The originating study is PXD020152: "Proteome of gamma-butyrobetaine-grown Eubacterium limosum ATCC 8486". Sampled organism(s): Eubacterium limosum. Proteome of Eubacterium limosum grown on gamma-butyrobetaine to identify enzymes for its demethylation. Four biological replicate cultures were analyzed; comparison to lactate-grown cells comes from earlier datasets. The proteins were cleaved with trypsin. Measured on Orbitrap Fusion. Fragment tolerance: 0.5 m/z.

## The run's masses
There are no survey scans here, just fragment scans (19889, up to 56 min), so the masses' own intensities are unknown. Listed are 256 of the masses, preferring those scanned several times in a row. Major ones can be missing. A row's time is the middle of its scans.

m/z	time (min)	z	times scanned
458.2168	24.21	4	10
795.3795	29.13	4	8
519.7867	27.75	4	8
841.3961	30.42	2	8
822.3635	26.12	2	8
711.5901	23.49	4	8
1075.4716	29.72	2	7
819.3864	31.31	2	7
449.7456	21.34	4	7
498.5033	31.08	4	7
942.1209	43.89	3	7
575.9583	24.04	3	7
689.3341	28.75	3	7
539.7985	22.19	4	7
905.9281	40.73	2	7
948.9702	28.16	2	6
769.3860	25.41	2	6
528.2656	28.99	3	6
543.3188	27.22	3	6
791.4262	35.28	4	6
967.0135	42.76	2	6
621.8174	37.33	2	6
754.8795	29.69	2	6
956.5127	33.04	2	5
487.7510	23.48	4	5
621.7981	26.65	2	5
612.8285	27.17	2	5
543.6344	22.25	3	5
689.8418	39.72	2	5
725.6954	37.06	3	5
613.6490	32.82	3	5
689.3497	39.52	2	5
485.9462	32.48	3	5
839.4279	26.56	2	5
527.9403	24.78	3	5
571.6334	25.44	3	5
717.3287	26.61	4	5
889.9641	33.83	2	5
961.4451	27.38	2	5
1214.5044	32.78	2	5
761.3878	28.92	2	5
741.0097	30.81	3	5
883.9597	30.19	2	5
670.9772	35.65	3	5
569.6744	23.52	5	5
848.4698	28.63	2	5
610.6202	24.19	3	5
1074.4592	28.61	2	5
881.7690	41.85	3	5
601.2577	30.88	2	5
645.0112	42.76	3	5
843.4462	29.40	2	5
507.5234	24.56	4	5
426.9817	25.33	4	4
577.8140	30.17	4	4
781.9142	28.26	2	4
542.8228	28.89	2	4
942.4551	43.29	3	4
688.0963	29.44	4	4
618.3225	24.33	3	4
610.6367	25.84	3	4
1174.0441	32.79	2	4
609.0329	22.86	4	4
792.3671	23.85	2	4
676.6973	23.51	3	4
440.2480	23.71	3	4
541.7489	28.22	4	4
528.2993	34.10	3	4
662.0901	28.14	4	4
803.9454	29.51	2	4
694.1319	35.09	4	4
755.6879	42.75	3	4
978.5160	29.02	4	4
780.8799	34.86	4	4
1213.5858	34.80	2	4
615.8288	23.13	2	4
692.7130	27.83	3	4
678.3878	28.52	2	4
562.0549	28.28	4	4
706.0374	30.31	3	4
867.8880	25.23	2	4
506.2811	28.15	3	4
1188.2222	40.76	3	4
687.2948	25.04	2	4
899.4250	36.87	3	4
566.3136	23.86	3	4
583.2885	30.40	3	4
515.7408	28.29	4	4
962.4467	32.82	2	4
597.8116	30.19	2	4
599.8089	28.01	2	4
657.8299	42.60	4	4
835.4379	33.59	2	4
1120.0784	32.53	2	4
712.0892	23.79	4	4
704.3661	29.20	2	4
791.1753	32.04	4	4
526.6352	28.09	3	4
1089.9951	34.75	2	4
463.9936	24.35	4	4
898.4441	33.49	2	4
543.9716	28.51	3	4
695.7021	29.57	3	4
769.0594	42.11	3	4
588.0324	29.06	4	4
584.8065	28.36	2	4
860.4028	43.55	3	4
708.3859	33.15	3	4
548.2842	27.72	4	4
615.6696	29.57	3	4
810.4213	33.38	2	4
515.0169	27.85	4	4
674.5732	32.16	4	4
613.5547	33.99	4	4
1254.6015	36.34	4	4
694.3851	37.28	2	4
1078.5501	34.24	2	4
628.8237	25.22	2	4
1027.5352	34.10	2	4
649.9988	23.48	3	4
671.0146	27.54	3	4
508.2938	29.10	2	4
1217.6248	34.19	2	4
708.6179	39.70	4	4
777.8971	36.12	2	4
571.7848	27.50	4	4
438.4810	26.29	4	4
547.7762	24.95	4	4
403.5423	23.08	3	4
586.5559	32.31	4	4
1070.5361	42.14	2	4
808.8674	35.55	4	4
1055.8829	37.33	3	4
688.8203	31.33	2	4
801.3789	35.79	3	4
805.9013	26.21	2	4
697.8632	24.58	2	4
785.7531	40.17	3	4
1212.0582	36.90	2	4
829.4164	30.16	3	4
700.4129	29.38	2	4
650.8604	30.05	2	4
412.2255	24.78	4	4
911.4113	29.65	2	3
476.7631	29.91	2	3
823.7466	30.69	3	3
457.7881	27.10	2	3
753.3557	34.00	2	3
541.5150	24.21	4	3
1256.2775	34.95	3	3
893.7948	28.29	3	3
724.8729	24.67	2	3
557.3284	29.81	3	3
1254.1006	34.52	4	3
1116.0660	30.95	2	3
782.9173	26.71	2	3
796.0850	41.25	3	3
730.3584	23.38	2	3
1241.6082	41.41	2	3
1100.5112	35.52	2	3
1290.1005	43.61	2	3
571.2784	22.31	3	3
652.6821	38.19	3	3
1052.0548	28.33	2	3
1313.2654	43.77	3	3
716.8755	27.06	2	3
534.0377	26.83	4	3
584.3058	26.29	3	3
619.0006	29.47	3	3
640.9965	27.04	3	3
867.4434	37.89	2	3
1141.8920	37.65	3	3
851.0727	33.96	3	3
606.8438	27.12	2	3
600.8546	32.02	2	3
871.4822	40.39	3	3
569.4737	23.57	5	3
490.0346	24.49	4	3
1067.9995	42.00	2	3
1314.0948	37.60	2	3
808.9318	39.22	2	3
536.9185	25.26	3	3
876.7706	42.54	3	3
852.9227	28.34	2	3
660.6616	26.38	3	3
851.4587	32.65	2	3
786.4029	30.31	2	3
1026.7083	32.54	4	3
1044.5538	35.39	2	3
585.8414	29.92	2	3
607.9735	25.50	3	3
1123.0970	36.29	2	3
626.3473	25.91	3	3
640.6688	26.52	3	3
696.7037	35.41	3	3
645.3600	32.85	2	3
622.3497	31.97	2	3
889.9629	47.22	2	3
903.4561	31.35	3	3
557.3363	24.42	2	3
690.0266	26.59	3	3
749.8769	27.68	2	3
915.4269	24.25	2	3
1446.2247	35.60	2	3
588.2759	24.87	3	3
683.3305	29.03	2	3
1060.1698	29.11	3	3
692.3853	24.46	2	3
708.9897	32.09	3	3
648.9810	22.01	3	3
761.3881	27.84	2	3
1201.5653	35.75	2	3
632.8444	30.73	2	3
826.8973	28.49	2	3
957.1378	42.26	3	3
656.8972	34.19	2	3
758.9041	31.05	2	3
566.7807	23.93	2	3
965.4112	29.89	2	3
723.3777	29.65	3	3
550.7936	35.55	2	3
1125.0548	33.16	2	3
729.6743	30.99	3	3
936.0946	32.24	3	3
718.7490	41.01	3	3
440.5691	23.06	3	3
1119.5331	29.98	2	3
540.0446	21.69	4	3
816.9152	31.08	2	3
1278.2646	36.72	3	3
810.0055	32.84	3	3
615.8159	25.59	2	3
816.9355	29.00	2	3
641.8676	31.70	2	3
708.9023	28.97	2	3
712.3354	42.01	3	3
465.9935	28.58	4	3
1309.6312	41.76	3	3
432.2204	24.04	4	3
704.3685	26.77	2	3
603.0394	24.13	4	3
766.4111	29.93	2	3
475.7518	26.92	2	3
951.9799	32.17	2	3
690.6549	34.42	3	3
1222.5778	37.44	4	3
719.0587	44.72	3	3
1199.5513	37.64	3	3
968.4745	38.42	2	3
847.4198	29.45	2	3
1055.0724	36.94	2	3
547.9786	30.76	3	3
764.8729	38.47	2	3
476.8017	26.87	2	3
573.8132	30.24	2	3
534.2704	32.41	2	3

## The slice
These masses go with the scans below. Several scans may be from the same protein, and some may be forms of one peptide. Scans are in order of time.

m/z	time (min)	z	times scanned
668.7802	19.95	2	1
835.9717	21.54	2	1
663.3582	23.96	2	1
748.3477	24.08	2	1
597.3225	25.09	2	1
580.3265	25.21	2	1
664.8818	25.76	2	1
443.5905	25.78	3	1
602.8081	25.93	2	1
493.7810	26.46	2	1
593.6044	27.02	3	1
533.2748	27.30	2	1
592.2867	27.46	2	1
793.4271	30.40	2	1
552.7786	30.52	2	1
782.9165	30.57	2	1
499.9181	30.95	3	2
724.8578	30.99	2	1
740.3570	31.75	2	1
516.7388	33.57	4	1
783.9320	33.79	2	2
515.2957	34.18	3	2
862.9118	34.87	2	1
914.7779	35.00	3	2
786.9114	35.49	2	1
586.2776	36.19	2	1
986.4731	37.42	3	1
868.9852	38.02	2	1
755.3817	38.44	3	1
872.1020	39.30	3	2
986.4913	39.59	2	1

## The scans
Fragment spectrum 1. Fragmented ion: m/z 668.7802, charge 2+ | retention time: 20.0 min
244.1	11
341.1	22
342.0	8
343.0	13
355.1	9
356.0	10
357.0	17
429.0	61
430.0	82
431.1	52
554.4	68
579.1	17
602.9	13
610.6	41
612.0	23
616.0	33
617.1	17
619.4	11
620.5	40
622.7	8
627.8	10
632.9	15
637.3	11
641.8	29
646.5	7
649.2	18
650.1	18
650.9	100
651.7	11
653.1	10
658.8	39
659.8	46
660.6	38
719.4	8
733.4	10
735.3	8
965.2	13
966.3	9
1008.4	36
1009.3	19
Annotated peaks:
- 244.1: y2
- 733.4: y6
- 1008.4: y8
- 554.4: y9 2+
- 612.0: y10 2+
- 719.4: b6
- 965.2: b8
- 659.8: parent-H2O 2+
- 966.3: b8 isotope
- 1009.3: y8 isotope
Leading candidate: NDVC[Carbamidomethyl]DDMDKPK
Conf.: secure

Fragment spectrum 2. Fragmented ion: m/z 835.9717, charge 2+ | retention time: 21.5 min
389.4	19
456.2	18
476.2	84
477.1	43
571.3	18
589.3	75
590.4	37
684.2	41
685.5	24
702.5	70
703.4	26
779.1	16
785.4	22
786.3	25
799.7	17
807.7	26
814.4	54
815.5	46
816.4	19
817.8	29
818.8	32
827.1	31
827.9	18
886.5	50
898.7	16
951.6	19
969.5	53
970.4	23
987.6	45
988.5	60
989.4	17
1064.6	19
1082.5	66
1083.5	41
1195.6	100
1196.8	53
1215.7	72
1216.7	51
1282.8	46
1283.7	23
Annotated peaks:
- 389.4: y3
- 476.2: y4
- 589.3: y5
- 702.5: y6
- 815.5: y7
- 886.5: y8
- 987.6: y9
- 1215.7: y11
- 807.7: y15 2+
- 456.2: b5
- 571.3: b6
- 684.2: b7
- 785.4: b8
- 969.5: b10
- 1082.5: b11
- 1195.6: b12
- 1282.8: b13
- 951.6: b10-H2O
- 1064.6: b11-H2O
- 827.1: parent-H2O 2+
- 590.4: y5 isotope
- 703.4: y6 isotope
- 816.4: y7 isotope
- 970.4: b10 isotope
- 1083.5: b11 isotope
- 1196.8: b12 isotope
- 1216.7: y11 isotope
- 1283.7: b13 isotope
Leading candidate: GLADVDITALIISVDR
Conf.: secure

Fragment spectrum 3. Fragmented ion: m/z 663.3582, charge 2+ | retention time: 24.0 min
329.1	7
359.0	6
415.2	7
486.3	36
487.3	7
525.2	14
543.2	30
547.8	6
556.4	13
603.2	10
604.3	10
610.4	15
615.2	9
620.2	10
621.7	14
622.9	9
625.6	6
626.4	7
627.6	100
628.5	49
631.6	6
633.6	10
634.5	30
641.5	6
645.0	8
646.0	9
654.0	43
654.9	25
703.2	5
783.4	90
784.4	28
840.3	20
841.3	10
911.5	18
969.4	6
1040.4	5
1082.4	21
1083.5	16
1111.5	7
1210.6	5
Annotated peaks:
- 486.3: y4
- 615.2: y5
- 783.4: y7
- 911.5: y8
- 1040.4: y9
- 1111.5: y10
- 556.4: y10 2+
- 415.2: b4
- 543.2: b5
- 840.3: b8
- 525.2: b5-H2O
- 654.0: parent-H2O 2+
- 487.3: y4 isotope
- 784.4: y7 isotope
- 841.3: b8 isotope
Leading candidate: TLAEQPAEPITR
Conf.: secure

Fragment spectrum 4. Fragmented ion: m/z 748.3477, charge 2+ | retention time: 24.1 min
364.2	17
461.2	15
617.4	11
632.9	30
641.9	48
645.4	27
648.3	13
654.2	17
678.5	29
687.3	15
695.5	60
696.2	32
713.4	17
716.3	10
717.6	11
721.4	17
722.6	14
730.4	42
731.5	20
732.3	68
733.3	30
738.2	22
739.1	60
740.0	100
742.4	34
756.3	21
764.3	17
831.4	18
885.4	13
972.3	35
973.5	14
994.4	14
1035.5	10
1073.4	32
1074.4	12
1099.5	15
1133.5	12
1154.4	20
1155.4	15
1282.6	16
Annotated peaks:
- 461.2: y4
- 617.4: y6
- 732.3: y7
- 831.4: y8
- 994.4: y9
- 1154.4: y10
- 1282.6: y11
- 641.9: y11 2+
- 764.3: b6
- 1035.5: b9
- 632.9: y11-H2O 2+
- 648.3: b5-NH3
- 739.1: parent-H2O 2+
- 733.3: y7 isotope
- 1155.4: y10 isotope
Leading candidate: NVQC[Carbamidomethyl]YVN[Deamidated]GVENAK
Conf.: secure

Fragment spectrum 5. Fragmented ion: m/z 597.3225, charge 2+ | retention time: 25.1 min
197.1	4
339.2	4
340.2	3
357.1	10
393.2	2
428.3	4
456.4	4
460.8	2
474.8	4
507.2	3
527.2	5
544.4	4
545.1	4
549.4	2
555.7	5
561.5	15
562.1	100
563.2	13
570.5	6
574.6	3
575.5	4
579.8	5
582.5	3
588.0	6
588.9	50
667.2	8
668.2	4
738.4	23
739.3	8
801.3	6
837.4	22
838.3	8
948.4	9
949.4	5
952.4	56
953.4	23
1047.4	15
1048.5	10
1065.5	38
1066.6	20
Annotated peaks:
- 393.2: y3
- 507.2: y4
- 667.2: y5
- 738.4: y6
- 837.4: y7
- 952.4: y8
- 1065.5: y9
- 357.1: b3
- 456.4: b4
- 527.2: b5
- 801.3: b7
- 948.4: b8
- 1047.4: b9
- 339.2: b3-H2O
- 428.3: a4
- 668.2: y5 isotope
- 739.3: y6 isotope
- 838.3: y7 isotope
- 949.4: b8 isotope
- 953.4: y8 isotope
- 1066.6: y9 isotope
Leading candidate: KIDVAC[Carbamidomethyl]NFVK
Conf.: secure

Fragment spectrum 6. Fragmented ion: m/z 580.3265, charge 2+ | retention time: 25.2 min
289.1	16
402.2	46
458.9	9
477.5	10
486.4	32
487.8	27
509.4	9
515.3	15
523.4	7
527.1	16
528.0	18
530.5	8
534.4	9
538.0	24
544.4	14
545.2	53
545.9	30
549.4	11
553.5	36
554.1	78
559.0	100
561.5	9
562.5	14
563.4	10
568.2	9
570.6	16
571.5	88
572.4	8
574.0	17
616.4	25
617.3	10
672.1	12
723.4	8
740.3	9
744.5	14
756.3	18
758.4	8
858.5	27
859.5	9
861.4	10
Annotated peaks:
- 289.1: y2
- 402.2: y3
- 515.3: y4
- 616.4: y5
- 744.5: y6
- 858.5: y7
- 486.4: y8 2+
- 544.4: b5
- 758.4: b7
- 740.3: b7-H2O
- 571.5: parent-H2O 2+
- 617.3: y5 isotope
- 859.5: y7 isotope
Leading candidate: TSLNQTIINR
Conf.: secure

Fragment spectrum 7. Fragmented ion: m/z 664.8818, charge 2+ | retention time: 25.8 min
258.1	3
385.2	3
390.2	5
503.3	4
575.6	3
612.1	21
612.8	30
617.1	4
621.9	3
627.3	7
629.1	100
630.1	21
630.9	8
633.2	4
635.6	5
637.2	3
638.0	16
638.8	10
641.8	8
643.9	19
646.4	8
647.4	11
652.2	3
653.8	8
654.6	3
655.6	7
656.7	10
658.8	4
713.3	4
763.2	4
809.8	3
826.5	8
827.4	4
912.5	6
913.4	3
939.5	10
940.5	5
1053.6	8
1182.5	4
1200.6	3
Annotated peaks:
- 390.2: y3
- 503.3: y4
- 385.2: b3
- 939.5: b8
- 1053.6: b9
- 1182.5: b10
- 258.1: y2-H2O
- 656.7: parent-NH3 2+
- 940.5: b8 isotope
Leading candidate: IRDTLNIINEK
Conf.: probable

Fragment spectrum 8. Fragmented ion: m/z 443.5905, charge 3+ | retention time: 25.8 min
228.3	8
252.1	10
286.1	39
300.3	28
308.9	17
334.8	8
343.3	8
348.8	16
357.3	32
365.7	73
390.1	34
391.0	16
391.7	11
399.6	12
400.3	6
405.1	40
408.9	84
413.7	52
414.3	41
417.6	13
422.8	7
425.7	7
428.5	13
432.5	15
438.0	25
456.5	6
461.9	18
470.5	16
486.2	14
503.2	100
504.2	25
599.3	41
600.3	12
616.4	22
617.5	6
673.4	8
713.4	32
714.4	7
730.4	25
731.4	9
Annotated peaks:
- 390.1: y3
- 503.2: y4
- 616.4: y5
- 308.9: y5 2+
- 730.4: y6
- 365.7: y6 2+
- 486.2: b4
- 599.3: b5
- 300.3: b5 2+
- 713.4: b6
- 413.7: b7 2+
- 470.5: b8 2+
- 252.1: y4 2+ or b2-H2O
- 357.3: b6 2+ or a3
- 504.2: y4 isotope
- 600.3: b5 isotope
- 617.5: y5 isotope
- 714.4: b6 isotope
- 731.4: y6 isotope
Leading candidate: IRDTLNIINEK
Conf.: secure

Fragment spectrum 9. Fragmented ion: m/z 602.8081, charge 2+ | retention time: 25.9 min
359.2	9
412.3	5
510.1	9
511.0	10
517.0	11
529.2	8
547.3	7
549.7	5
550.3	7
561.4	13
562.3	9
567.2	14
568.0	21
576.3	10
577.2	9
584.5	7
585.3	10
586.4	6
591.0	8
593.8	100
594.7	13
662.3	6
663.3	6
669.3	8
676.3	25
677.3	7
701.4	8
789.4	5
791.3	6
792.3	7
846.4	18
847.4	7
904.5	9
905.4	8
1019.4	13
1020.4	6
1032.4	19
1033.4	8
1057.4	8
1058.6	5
Annotated peaks:
- 547.3: y5
- 676.3: y6
- 789.4: y7
- 846.4: y8
- 1032.4: y10
- 517.0: y10 2+
- 567.2: y11 2+
- 359.2: b4
- 593.8: parent-H2O 2+
- 677.3: y6 isotope
- 847.4: y8 isotope
- 1033.4: y10 isotope
Leading candidate: ATGEGIEELASK
Conf.: secure

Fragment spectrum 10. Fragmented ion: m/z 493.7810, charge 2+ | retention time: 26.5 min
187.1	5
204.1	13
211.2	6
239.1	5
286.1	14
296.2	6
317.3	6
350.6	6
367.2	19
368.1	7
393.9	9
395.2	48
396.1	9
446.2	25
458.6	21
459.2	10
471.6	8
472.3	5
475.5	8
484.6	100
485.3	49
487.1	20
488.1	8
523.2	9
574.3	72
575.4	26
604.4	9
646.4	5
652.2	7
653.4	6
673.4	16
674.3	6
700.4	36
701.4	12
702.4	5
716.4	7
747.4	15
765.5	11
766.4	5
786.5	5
Annotated peaks:
- 204.1: y2
- 317.3: y3
- 446.2: y4
- 574.3: y5
- 673.4: y6
- 786.5: y7
- 393.9: y7 2+
- 187.1: y2-NH3
- 296.2: b3-H2O
- 395.2: b4-H2O
- 523.2: b5-H2O
- 652.2: b6-H2O
- 765.5: b7-H2O
- 286.1: a3
- 484.6: parent-H2O 2+
- 396.1: b4-H2O isotope
- 575.4: y5 isotope
- 674.3: y6 isotope
Leading candidate: EALVQELGK
Conf.: secure

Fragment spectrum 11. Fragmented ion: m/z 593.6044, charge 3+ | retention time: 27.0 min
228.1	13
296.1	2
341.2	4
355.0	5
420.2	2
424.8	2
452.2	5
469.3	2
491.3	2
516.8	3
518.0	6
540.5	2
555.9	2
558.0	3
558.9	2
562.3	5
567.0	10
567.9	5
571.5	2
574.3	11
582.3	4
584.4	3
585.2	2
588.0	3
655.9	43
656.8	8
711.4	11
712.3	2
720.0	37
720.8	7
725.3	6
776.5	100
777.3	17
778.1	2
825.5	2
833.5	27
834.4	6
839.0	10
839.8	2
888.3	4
Annotated peaks:
- 516.8: y8 2+
- 574.3: y9 2+
- 655.9: y10 2+
- 720.0: y11 2+
- 776.5: y12 2+
- 833.5: y13 2+
- 228.1: b2
- 341.2: b3
- 469.3: b4
- 452.2: b4-NH3
- 725.3: b12-H2O 2+
Leading candidate: INIQYDALC[Carbamidomethyl]SEC[Carbamidomethyl]HR
Conf.: secure

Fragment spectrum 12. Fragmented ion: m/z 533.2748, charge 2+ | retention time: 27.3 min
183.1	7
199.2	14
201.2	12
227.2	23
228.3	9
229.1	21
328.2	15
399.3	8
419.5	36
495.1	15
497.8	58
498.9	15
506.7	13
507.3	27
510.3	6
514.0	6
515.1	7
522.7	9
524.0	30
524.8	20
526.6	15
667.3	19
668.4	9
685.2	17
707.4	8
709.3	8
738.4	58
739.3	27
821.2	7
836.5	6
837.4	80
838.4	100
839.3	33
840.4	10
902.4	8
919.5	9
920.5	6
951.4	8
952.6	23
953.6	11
Relative to scan 5, this peptide measures about 128.10 Da lighter. The peaks in common include that scan's y4, y5, y6, y7 and y8. Shifted by that mass: scan 5's b3 to 229.1 (b2 here), b4 to 328.2 (b3 here), b5 to 399.3 (b4 here), b9 to 919.5 (b8 here).
Annotated peaks:
- 507.3: y4
- 667.3: y5
- 738.4: y6
- 837.4: y7
- 419.5: y7 2+
- 952.6: y8
- 229.1: b2
- 328.2: b3
- 399.3: b4
- 919.5: b8
- 902.4: b8-NH3
- 201.2: a2
- 524.0: parent-H2O 2+
- 668.4: y5 isotope
- 739.3: y6 isotope
- 920.5: b8 isotope
- 953.6: y8 isotope
Leading candidate: IDVAC[Carbamidomethyl]NFVK
Conf.: secure

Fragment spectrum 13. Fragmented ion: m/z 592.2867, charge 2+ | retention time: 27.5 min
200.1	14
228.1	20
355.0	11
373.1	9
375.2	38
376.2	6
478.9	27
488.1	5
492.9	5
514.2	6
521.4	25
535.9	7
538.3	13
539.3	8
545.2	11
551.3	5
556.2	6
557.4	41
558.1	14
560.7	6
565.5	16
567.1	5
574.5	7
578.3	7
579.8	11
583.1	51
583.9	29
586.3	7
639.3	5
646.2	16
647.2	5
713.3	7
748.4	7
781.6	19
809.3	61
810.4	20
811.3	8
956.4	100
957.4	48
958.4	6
Annotated peaks:
- 373.1: y3
- 488.1: y4
- 545.2: y5
- 646.2: y6
- 809.3: y7
- 956.4: y8
- 478.9: y8 2+
- 228.1: b2
- 375.2: b3
- 538.3: b4
- 639.3: b5
- 811.3: b7
- 200.1: a2
- 583.1: parent-H2O 2+
- 376.2: b3 isotope
- 647.2: y6 isotope
- 810.4: y7 isotope
- 957.4: y8 isotope
Leading candidate: NLFYTGDPEK
Conf.: secure

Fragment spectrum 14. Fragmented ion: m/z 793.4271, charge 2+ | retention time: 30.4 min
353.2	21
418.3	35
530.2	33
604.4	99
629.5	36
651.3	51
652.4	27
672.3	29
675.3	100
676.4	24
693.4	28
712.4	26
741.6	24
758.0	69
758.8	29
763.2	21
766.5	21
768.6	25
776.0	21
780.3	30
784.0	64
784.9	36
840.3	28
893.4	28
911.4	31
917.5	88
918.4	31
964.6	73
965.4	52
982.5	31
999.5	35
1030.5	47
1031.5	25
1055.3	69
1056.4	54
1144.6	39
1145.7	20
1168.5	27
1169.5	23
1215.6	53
Annotated peaks:
- 418.3: y4
- 604.4: y6
- 675.3: y7
- 917.5: y9
- 1030.5: y10
- 1144.6: y11
- 1215.6: y12
- 672.3: y13 2+
- 911.4: b8
- 982.5: b9
- 1168.5: b11
- 353.2: b3-H2O
- 651.3: b6-H2O
- 780.3: b7-H2O
- 893.4: b8-H2O
- 676.4: y7 isotope
- 918.4: y9 isotope
- 1031.5: y10 isotope
- 1145.7: y11 isotope
- 1169.5: b11 isotope
Leading candidate: ELQANLEIAGESIAK
Conf.: secure

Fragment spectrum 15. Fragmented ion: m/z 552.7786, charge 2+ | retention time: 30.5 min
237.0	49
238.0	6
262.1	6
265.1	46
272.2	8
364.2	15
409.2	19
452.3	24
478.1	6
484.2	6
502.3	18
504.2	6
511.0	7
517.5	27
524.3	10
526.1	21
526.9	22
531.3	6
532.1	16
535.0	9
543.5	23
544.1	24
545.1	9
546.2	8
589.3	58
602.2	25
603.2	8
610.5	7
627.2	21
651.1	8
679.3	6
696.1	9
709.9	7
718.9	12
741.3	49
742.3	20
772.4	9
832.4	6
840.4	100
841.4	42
Annotated peaks:
- 262.1: y2
- 409.2: y3
- 627.2: y5
- 741.3: y6
- 840.4: y7
- 502.3: y8 2+
- 265.1: b2
- 364.2: b3
- 478.1: b4
- 531.3: b5-H2O
- 532.1: b5-NH3
- 679.3: b6-NH3
- 237.0: a2
- 742.3: y6 isotope
- 841.4: y7 isotope
Leading candidate: TYVNAFFSR
Conf.: secure

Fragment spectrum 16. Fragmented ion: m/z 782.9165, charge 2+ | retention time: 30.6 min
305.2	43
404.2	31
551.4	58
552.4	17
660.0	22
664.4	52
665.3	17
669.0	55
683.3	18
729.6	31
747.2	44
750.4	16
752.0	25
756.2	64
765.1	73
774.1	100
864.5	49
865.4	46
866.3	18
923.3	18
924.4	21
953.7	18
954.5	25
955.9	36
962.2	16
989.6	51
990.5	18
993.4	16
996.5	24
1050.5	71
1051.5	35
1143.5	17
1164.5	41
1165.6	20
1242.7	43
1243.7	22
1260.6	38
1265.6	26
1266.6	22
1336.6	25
Annotated peaks:
- 305.2: y3
- 404.2: y4
- 551.4: y5
- 664.4: y6
- 864.5: y8
- 993.4: y9
- 1050.5: y10
- 1164.5: y11
- 1265.6: y12
- 1336.6: y13
- 669.0: y13 2+
- 1260.6: b12
- 660.0: y13-H2O 2+
- 683.3: b7-H2O
- 996.5: b10-H2O
- 1143.5: b11-H2O
- 774.1: parent-H2O 2+
- 552.4: y5 isotope
- 665.3: y6 isotope
- 1051.5: y10 isotope
- 1165.6: y11 isotope
- 1266.6: y12 isotope
Leading candidate: EVATNGESILFVGTK
Conf.: secure

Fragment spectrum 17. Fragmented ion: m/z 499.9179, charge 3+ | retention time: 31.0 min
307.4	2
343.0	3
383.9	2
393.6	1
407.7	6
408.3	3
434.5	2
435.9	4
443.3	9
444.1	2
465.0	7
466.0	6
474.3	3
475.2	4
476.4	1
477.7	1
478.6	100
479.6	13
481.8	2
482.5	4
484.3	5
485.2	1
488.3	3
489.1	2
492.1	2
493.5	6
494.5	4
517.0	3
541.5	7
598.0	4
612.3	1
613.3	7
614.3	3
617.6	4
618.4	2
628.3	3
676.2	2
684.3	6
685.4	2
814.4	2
Annotated peaks:
- 613.3: y5
- 684.3: y6
- 435.9: y7 2+
- 628.3: b6
- 407.7: b7 2+
- 443.3: b8 2+
- 614.3: y5 isotope
Leading candidate: KDPETGWAFFATK
Conf.: secure

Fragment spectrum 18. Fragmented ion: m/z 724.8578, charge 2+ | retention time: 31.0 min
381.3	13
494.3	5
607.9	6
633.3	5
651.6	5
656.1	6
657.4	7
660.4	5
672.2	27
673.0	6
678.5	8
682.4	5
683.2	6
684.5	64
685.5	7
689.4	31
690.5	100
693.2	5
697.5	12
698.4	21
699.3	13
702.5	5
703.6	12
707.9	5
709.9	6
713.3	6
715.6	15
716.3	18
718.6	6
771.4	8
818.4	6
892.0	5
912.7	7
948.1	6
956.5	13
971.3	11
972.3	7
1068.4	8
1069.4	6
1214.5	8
Annotated peaks:
- 381.3: y3
- 494.3: y4
- 657.4: y5
- 771.4: y6
- 971.3: y8
- 1214.5: y10
- 607.9: y10 2+
- 689.4: y11 2+
- 678.5: b6
- 1068.4: b9
- 660.4: b6-H2O
- 715.6: parent-H2O 2+
- 972.3: y8 isotope
- 1069.4: b9 isotope
Leading candidate: AYDQSLNYISFK
Conf.: secure

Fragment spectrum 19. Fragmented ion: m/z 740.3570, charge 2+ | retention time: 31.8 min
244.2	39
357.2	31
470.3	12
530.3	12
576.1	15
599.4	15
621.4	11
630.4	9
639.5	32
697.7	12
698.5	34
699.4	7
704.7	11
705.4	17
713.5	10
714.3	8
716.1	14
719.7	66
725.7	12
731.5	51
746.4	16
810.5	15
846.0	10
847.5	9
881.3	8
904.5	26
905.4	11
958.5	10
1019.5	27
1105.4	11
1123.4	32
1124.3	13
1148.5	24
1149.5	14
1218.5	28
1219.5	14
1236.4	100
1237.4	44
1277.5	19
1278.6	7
Annotated peaks:
- 244.2: y2
- 357.2: y3
- 470.3: y4
- 599.4: y5
- 746.4: y6
- 847.5: y7
- 904.5: y8
- 1019.5: y9
- 1148.5: y10
- 1277.5: y11
- 639.5: y11 2+
- 704.7: y12 2+
- 576.1: b5
- 881.3: b8
- 1123.4: b10
- 1236.4: b11
- 630.4: y11-H2O 2+
- 1105.4: b10-H2O
- 1218.5: b11-H2O
- 731.5: parent-H2O 2+
- 905.4: y8 isotope
- 1124.3: b10 isotope
- 1149.5: y10 isotope
- 1219.5: b11-H2O isotope
- 1237.4: b11 isotope
- 1278.6: y11 isotope
Leading candidate: AMEEDGTFELLPK
Conf.: secure

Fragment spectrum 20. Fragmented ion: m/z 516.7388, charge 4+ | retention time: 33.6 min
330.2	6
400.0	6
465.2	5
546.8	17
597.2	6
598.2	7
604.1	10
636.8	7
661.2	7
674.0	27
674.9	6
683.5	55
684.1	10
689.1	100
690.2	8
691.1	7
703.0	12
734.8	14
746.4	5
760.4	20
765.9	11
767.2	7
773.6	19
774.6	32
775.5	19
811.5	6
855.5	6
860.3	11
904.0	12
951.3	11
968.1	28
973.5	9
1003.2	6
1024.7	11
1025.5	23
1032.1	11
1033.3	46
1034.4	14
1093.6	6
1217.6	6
Annotated peaks: none made
Leading candidate: no peptide assigned

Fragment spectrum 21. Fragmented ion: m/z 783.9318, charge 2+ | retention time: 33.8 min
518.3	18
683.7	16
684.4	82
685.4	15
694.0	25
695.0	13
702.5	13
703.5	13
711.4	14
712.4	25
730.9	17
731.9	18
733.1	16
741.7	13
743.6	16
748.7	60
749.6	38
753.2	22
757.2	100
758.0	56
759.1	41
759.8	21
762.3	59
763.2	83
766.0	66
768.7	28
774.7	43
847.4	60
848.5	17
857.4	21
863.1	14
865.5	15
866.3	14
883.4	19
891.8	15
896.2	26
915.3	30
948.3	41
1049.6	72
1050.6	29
Annotated peaks:
- 684.4: y6
- 847.4: y7
- 1049.6: y9
- 518.3: b5
- 883.4: b8
- 774.7: parent-H2O 2+
- 685.4: y6 isotope
- 848.5: y7 isotope
- 1050.6: y9 isotope
Leading candidate: EAFGITTYPIVTVR
Conf.: probable

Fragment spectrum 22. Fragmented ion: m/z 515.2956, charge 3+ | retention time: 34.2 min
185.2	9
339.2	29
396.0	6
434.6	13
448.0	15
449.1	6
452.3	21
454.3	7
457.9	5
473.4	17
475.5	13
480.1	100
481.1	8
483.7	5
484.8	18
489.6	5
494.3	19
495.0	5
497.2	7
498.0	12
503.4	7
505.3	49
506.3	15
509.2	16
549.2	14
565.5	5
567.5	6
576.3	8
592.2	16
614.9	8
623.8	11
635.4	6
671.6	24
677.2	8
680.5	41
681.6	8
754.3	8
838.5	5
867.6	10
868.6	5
Annotated peaks:
- 448.0: y4
- 505.3: y5
- 576.3: y6
- 677.2: y7
- 339.2: y7 2+
- 567.5: y11 2+
- 623.8: y12 2+
- 680.5: y13 2+
- 185.2: b2
- 754.3: b7
- 867.6: b8
- 434.6: b8 2+
- 484.8: b9 2+
- 549.2: b11 2+
- 592.2: b12 2+
- 614.9: y12-H2O 2+
- 671.6: y13-H2O 2+
- 449.1: y4 isotope
- 506.3: y5 isotope
- 868.6: b8 isotope
Leading candidate: AIIIEDVITAGSSVR
Conf.: secure

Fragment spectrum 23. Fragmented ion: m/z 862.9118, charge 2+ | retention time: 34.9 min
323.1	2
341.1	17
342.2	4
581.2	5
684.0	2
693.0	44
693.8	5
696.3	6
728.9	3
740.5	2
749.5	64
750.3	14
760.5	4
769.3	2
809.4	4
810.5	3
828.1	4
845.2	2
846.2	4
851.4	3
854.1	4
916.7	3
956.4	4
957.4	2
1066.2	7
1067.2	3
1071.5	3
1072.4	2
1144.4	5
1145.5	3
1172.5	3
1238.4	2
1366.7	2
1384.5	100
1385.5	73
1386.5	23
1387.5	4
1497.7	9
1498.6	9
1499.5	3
Annotated peaks:
- 581.2: y4
- 696.3: y5
- 809.4: y6
- 956.4: y7
- 1071.5: y8
- 1172.5: y9
- 1384.5: y11
- 693.0: y11 2+
- 1497.7: y12
- 749.5: y12 2+
- 341.1: b3
- 769.3: b7
- 1144.4: b10
- 1366.7: y11-H2O
- 740.5: y12-H2O 2+
- 323.1: b3-H2O
- 810.5: y6 isotope
- 957.4: y7 isotope
- 1145.5: b10 isotope
- 1385.5: y11 isotope
- 1498.6: y12 isotope
Leading candidate: NILPDTDFLDNYER
Conf.: secure

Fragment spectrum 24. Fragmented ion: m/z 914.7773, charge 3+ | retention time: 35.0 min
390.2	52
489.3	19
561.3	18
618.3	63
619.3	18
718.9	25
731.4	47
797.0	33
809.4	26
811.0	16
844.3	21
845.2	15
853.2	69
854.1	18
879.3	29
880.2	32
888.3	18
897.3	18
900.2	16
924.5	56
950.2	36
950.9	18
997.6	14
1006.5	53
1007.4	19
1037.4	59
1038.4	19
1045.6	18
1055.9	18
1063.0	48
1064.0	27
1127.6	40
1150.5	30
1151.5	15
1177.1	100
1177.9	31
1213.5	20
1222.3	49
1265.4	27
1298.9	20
Annotated peaks:
- 390.2: y3
- 489.3: y4
- 618.3: y5
- 731.4: y6
- 844.3: y7
- 797.0: y14 2+
- 853.2: y15 2+
- 1045.6: y19 2+
- 1222.3: y22 2+
- 924.5: b9
- 1037.4: b10
- 1150.5: b11
- 1265.4: b12
- 950.2: b18 2+
- 1006.5: b19 2+
- 1063.0: b20 2+
- 1127.6: b21 2+
- 1177.1: b22 2+
- 1298.9: b24 2+
- 997.6: b19-H2O 2+
- 619.3: y5 isotope
- 1038.4: b10 isotope
- 1151.5: b11 isotope
Leading candidate: GIEPQQDGVILDGSDMNEIIEVNEK
Conf.: probable

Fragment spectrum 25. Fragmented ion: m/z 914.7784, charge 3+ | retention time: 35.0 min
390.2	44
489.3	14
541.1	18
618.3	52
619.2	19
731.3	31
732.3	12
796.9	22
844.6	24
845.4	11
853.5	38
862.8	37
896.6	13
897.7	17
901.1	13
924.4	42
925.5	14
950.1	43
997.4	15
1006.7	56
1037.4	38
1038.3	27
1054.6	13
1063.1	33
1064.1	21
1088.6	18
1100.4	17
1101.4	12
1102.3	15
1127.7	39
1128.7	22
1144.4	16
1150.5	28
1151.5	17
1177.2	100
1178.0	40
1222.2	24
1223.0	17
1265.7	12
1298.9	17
Same precursor as scan 24 and at about the same time. The peaks in common include that scan's y3, y4, y5, y6, y7, y14 2+, y15 2+ and y22 2+.
Annotated peaks:
- 390.2: y3
- 489.3: y4
- 618.3: y5
- 731.3: y6
- 844.6: y7
- 796.9: y14 2+
- 853.5: y15 2+
- 1222.2: y22 2+
- 924.4: b9
- 1037.4: b10
- 1150.5: b11
- 1265.7: b12
- 950.1: b18 2+
- 1006.7: b19 2+
- 1063.1: b20 2+
- 1127.7: b21 2+
- 1177.2: b22 2+
- 1298.9: b24 2+
- 901.1: y16-H2O 2+
- 997.4: b19-H2O 2+
- 619.2: y5 isotope
- 732.3: y6 isotope
- 845.4: y7 isotope
- 925.5: b9 isotope
- 1038.3: b10 isotope
- 1151.5: b11 isotope
Leading candidate: GIEPQQDGVILDGSDMNEIIEVNEK
Conf.: probable

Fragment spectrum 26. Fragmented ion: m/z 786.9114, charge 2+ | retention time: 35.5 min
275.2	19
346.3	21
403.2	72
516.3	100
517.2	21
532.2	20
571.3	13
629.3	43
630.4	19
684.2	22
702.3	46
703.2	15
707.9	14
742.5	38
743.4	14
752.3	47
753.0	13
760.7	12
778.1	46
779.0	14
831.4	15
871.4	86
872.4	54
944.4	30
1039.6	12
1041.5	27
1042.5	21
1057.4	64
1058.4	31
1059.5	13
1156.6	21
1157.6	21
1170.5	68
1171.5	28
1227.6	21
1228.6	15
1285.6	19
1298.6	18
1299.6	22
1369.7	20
Annotated peaks: none made
Leading candidate: not identified

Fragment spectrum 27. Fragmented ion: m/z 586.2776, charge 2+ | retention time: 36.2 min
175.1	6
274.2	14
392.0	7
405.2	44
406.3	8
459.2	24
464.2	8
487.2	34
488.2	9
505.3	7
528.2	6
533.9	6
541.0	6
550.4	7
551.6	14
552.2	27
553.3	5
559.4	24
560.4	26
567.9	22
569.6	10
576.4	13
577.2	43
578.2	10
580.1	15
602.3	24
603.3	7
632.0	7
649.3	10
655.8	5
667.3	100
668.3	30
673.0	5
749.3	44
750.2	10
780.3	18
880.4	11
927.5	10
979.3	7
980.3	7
Annotated peaks:
- 175.1: y1
- 274.2: y2
- 405.2: y3
- 552.2: y4
- 667.3: y5
- 780.3: y6
- 927.5: y7
- 464.2: y7 2+
- 392.0: b3
- 505.3: b4
- 649.3: y5-H2O
- 487.2: b4-H2O
- 602.3: b5-H2O
- 749.3: b6-H2O
- 880.4: b7-H2O
- 979.3: b8-H2O
- 577.2: parent-H2O 2+
- 406.3: y3 isotope
- 488.2: b4-H2O isotope
- 553.3: y4 isotope
- 603.3: b5-H2O isotope
- 668.3: y5 isotope
- 750.2: b6-H2O isotope
Leading candidate: EDFIDFMVR
Conf.: secure

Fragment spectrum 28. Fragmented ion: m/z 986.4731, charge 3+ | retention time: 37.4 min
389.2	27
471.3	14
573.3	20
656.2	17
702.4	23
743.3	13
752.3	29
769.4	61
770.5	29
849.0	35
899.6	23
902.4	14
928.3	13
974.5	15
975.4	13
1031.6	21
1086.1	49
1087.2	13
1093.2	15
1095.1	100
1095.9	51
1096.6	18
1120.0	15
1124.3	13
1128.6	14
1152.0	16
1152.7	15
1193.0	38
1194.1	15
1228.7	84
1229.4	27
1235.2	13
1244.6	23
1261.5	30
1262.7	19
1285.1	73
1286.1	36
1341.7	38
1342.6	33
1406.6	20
Annotated peaks:
- 389.2: y3
- 573.3: y5
- 702.4: y6
- 902.4: y8
- 1031.6: y9
- 1261.5: y11
- 1095.1: y19 2+
- 1152.0: y20 2+
- 471.3: b4
- 656.2: b6
- 769.4: b7
- 849.0: b15 2+
- 899.6: b16 2+
- 1093.2: b19 2+
- 1128.6: b20 2+
- 1193.0: b21 2+
- 1228.7: b22 2+
- 1285.1: b23 2+
- 1341.7: b24 2+
- 1086.1: y19-H2O 2+
- 1235.2: y22-H2O 2+
- 752.3: b7-NH3
- 770.5: b7 isotope
Leading candidate: EVIEANLPEDETENLTEEEAEALLEK
Conf.: probable

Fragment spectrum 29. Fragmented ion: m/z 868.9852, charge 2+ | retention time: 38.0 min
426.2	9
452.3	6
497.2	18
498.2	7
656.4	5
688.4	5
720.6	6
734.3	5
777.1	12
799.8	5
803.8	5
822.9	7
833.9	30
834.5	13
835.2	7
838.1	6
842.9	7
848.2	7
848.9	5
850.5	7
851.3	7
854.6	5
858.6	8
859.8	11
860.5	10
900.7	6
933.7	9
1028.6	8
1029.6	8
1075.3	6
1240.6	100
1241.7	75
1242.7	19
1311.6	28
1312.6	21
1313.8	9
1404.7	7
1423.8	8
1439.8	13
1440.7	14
Annotated peaks:
- 688.4: y5
- 858.6: y7
- 1028.6: y9
- 1240.6: y11
- 1311.6: y12
- 656.4: y12 2+
- 1439.8: y13
- 720.6: y13 2+
- 777.1: y14 2+
- 426.2: b4
- 497.2: b5
- 1404.7: b14
- 859.8: parent-H2O 2+
- 498.2: b5 isotope
- 1241.7: y11 isotope
- 1312.6: y12 isotope
- 1440.7: y13 isotope
Leading candidate: SPIQAPDGLAVELLWK
Conf.: secure

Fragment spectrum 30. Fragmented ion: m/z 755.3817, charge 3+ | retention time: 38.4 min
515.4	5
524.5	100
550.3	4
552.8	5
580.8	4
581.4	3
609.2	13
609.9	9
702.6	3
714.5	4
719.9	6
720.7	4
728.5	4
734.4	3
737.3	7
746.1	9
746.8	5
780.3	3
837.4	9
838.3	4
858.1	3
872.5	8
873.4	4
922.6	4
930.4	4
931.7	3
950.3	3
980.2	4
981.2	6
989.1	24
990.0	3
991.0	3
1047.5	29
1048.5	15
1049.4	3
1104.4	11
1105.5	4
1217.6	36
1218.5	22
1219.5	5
Annotated peaks:
- 550.3: y4
- 780.3: y6
- 837.4: y7
- 950.3: y8
- 1047.5: y9
- 524.5: y9 2+
- 580.8: y10 2+
- 989.1: y17 2+
- 1104.4: b10
- 552.8: b10 2+
- 1217.6: b11
- 609.2: b11 2+
- 838.3: y7 isotope
- 1048.5: y9 isotope
- 1105.5: b10 isotope
- 1218.5: b11 isotope
Leading candidate: GMVPVDDNYLIPIGETFVER
Conf.: probable

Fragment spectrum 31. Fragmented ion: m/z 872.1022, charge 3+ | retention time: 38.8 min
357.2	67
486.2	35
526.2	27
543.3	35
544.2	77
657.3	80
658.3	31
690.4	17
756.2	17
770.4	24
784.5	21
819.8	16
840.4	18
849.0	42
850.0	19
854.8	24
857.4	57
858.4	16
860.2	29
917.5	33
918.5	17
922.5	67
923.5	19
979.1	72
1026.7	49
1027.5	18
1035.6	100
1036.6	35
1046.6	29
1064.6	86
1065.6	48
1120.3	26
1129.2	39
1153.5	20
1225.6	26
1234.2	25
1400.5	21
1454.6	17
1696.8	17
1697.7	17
Annotated peaks: none made
Leading candidate: unknown

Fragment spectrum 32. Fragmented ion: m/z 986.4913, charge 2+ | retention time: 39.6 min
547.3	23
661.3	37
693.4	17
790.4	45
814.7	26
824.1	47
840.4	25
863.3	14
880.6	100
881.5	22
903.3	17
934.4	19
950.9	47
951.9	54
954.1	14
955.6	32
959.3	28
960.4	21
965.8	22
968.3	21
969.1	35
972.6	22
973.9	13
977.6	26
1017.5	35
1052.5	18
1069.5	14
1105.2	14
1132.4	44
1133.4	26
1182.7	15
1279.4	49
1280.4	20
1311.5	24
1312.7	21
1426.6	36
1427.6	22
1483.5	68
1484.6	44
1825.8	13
Annotated peaks:
- 547.3: y5
- 661.3: y6
- 790.4: y7
- 903.3: y8
- 1017.5: y9
- 1132.4: y10
- 1279.4: y11
- 1426.6: y12
- 1483.5: y13
- 824.1: y14 2+
- 880.6: y15 2+
- 693.4: b6
- 840.4: b7
- 955.6: b8
- 1069.5: b9
- 1182.7: b10
- 1311.5: b11
- 1825.8: b16
- 1052.5: b9-NH3
- 977.6: parent-H2O 2+
- 1133.4: y10 isotope
- 1280.4: y11 isotope
- 1312.7: b11 isotope
- 1427.6: y12 isotope
- 1484.6: y13 isotope
Leading candidate: VLLYGFFDNLENN[Deamidated]GLDK
Conf.: probable

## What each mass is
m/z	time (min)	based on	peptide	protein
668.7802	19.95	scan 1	NDVC[Carbamidomethyl]DDMDKPK	FAD-binding oxidoreductase (A0AAC9QUX5)
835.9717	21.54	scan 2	GLADVDITALIISVDR	pyrE
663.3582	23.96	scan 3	TLAEQPAEPITR	Uncharacterized protein (A0AAC9QV90)
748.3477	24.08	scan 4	NVQC[Carbamidomethyl]YVN[Deamidated]GVENAK	Uncharacterized protein (A0AAC9QV90)
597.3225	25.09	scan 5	KIDVAC[Carbamidomethyl]NFVK	rpsB
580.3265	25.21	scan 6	TSLNQTIINR	Uncharacterized protein (A0AAC9QV90)
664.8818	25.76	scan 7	IRDTLNIINEK	Uncharacterized protein (A0AAC9QV90)
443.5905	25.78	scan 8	IRDTLNIINEK	Uncharacterized protein (A0AAC9QV90)
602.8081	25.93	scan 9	ATGEGIEELASK	FAD-binding oxidoreductase (A0AAC9QUX5)
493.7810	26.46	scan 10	EALVQELGK	FAD-binding oxidoreductase (A0AAC9QUX5)
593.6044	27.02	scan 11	INIQYDALC[Carbamidomethyl]SEC[Carbamidomethyl]HR	Uncharacterized protein (A0AAC9QV90)
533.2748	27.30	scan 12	IDVAC[Carbamidomethyl]NFVK	rpsB
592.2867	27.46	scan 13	NLFYTGDPEK	Uncharacterized protein (A0AAC9QV90)
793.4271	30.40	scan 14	ELQANLEIAGESIAK	Uncharacterized protein (A0AAC9QV90)
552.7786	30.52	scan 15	TYVNAFFSR	Uncharacterized protein (A0AAC9QV90)
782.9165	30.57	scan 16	EVATNGESILFVGTK	rpsB
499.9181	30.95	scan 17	KDPETGWAFFATK	Uncharacterized protein (A0AAC9QV90)
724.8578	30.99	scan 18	AYDQSLNYISFK	recX
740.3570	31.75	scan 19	AMEEDGTFELLPK	rpsB
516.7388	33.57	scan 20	no label	-
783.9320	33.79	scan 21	EAFGITTYPIVTVR	pyrE
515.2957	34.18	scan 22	AIIIEDVITAGSSVR	pyrE
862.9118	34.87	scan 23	NILPDTDFLDNYER	Uncharacterized protein (A0AAC9QV90)
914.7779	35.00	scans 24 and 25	GIEPQQDGVILDGSDMNEIIEVNEK	FAD-binding oxidoreductase (A0AAC9QUX5)
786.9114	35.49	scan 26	no label	-
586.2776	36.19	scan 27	EDFIDFMVR	pyrE
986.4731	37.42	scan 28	EVIEANLPEDETENLTEEEAEALLEK	recX
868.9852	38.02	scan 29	SPIQAPDGLAVELLWK	Uncharacterized protein (A0AAC9QV90)
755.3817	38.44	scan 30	GMVPVDDNYLIPIGETFVER	Alpha-ketoacid dehydrogenase subunit beta (A0AAC9W409)
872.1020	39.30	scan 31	no label	-
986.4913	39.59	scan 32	VLLYGFFDNLENN[Deamidated]GLDK	Uncharacterized protein (A0AAC9QV90)

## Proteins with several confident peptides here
- Scans 1, 9, 10, 24 and 25: 4 peptides of FAD-binding oxidoreductase (B2M23_12015, A0AAC9QUX5). These scans cover residues 4-12, 89-113, 296-307 and 326-336 of its 476 residues.
- Scans 2, 21, 22 and 27: 4 peptides of Orotate phosphoribosyltransferase (pyrE, A0AAC9QVD9). These scans cover residues 5-13, 121-135, 143-158 and 174-187 of its 221 residues.
- Scans 3, 4, 6, 7, 8, 11, 13, 14, 15, 17, 23, 29 and 32: 12 peptides of Uncharacterized protein (B2M23_12390, A0AAC9QV90). These scans cover residues 26-39, 96-105, 123-139, 168-176, 217-239, 260-270, 309-324, 362-374, 547-561, 626-639 and 654-665 of its 701 residues.
- Scans 5, 12, 16 and 19: 4 peptides of Small ribosomal subunit protein uS2 (rpsB, A0AAC9QWT2). These scans cover residues 49-73 and 119-131 of its 259 residues.
- Scans 18 and 28: 2 peptides of Regulatory protein RecX (recX, A0AAC9W3J4). These scans cover residues 10-21 and 148-173 of its 225 residues.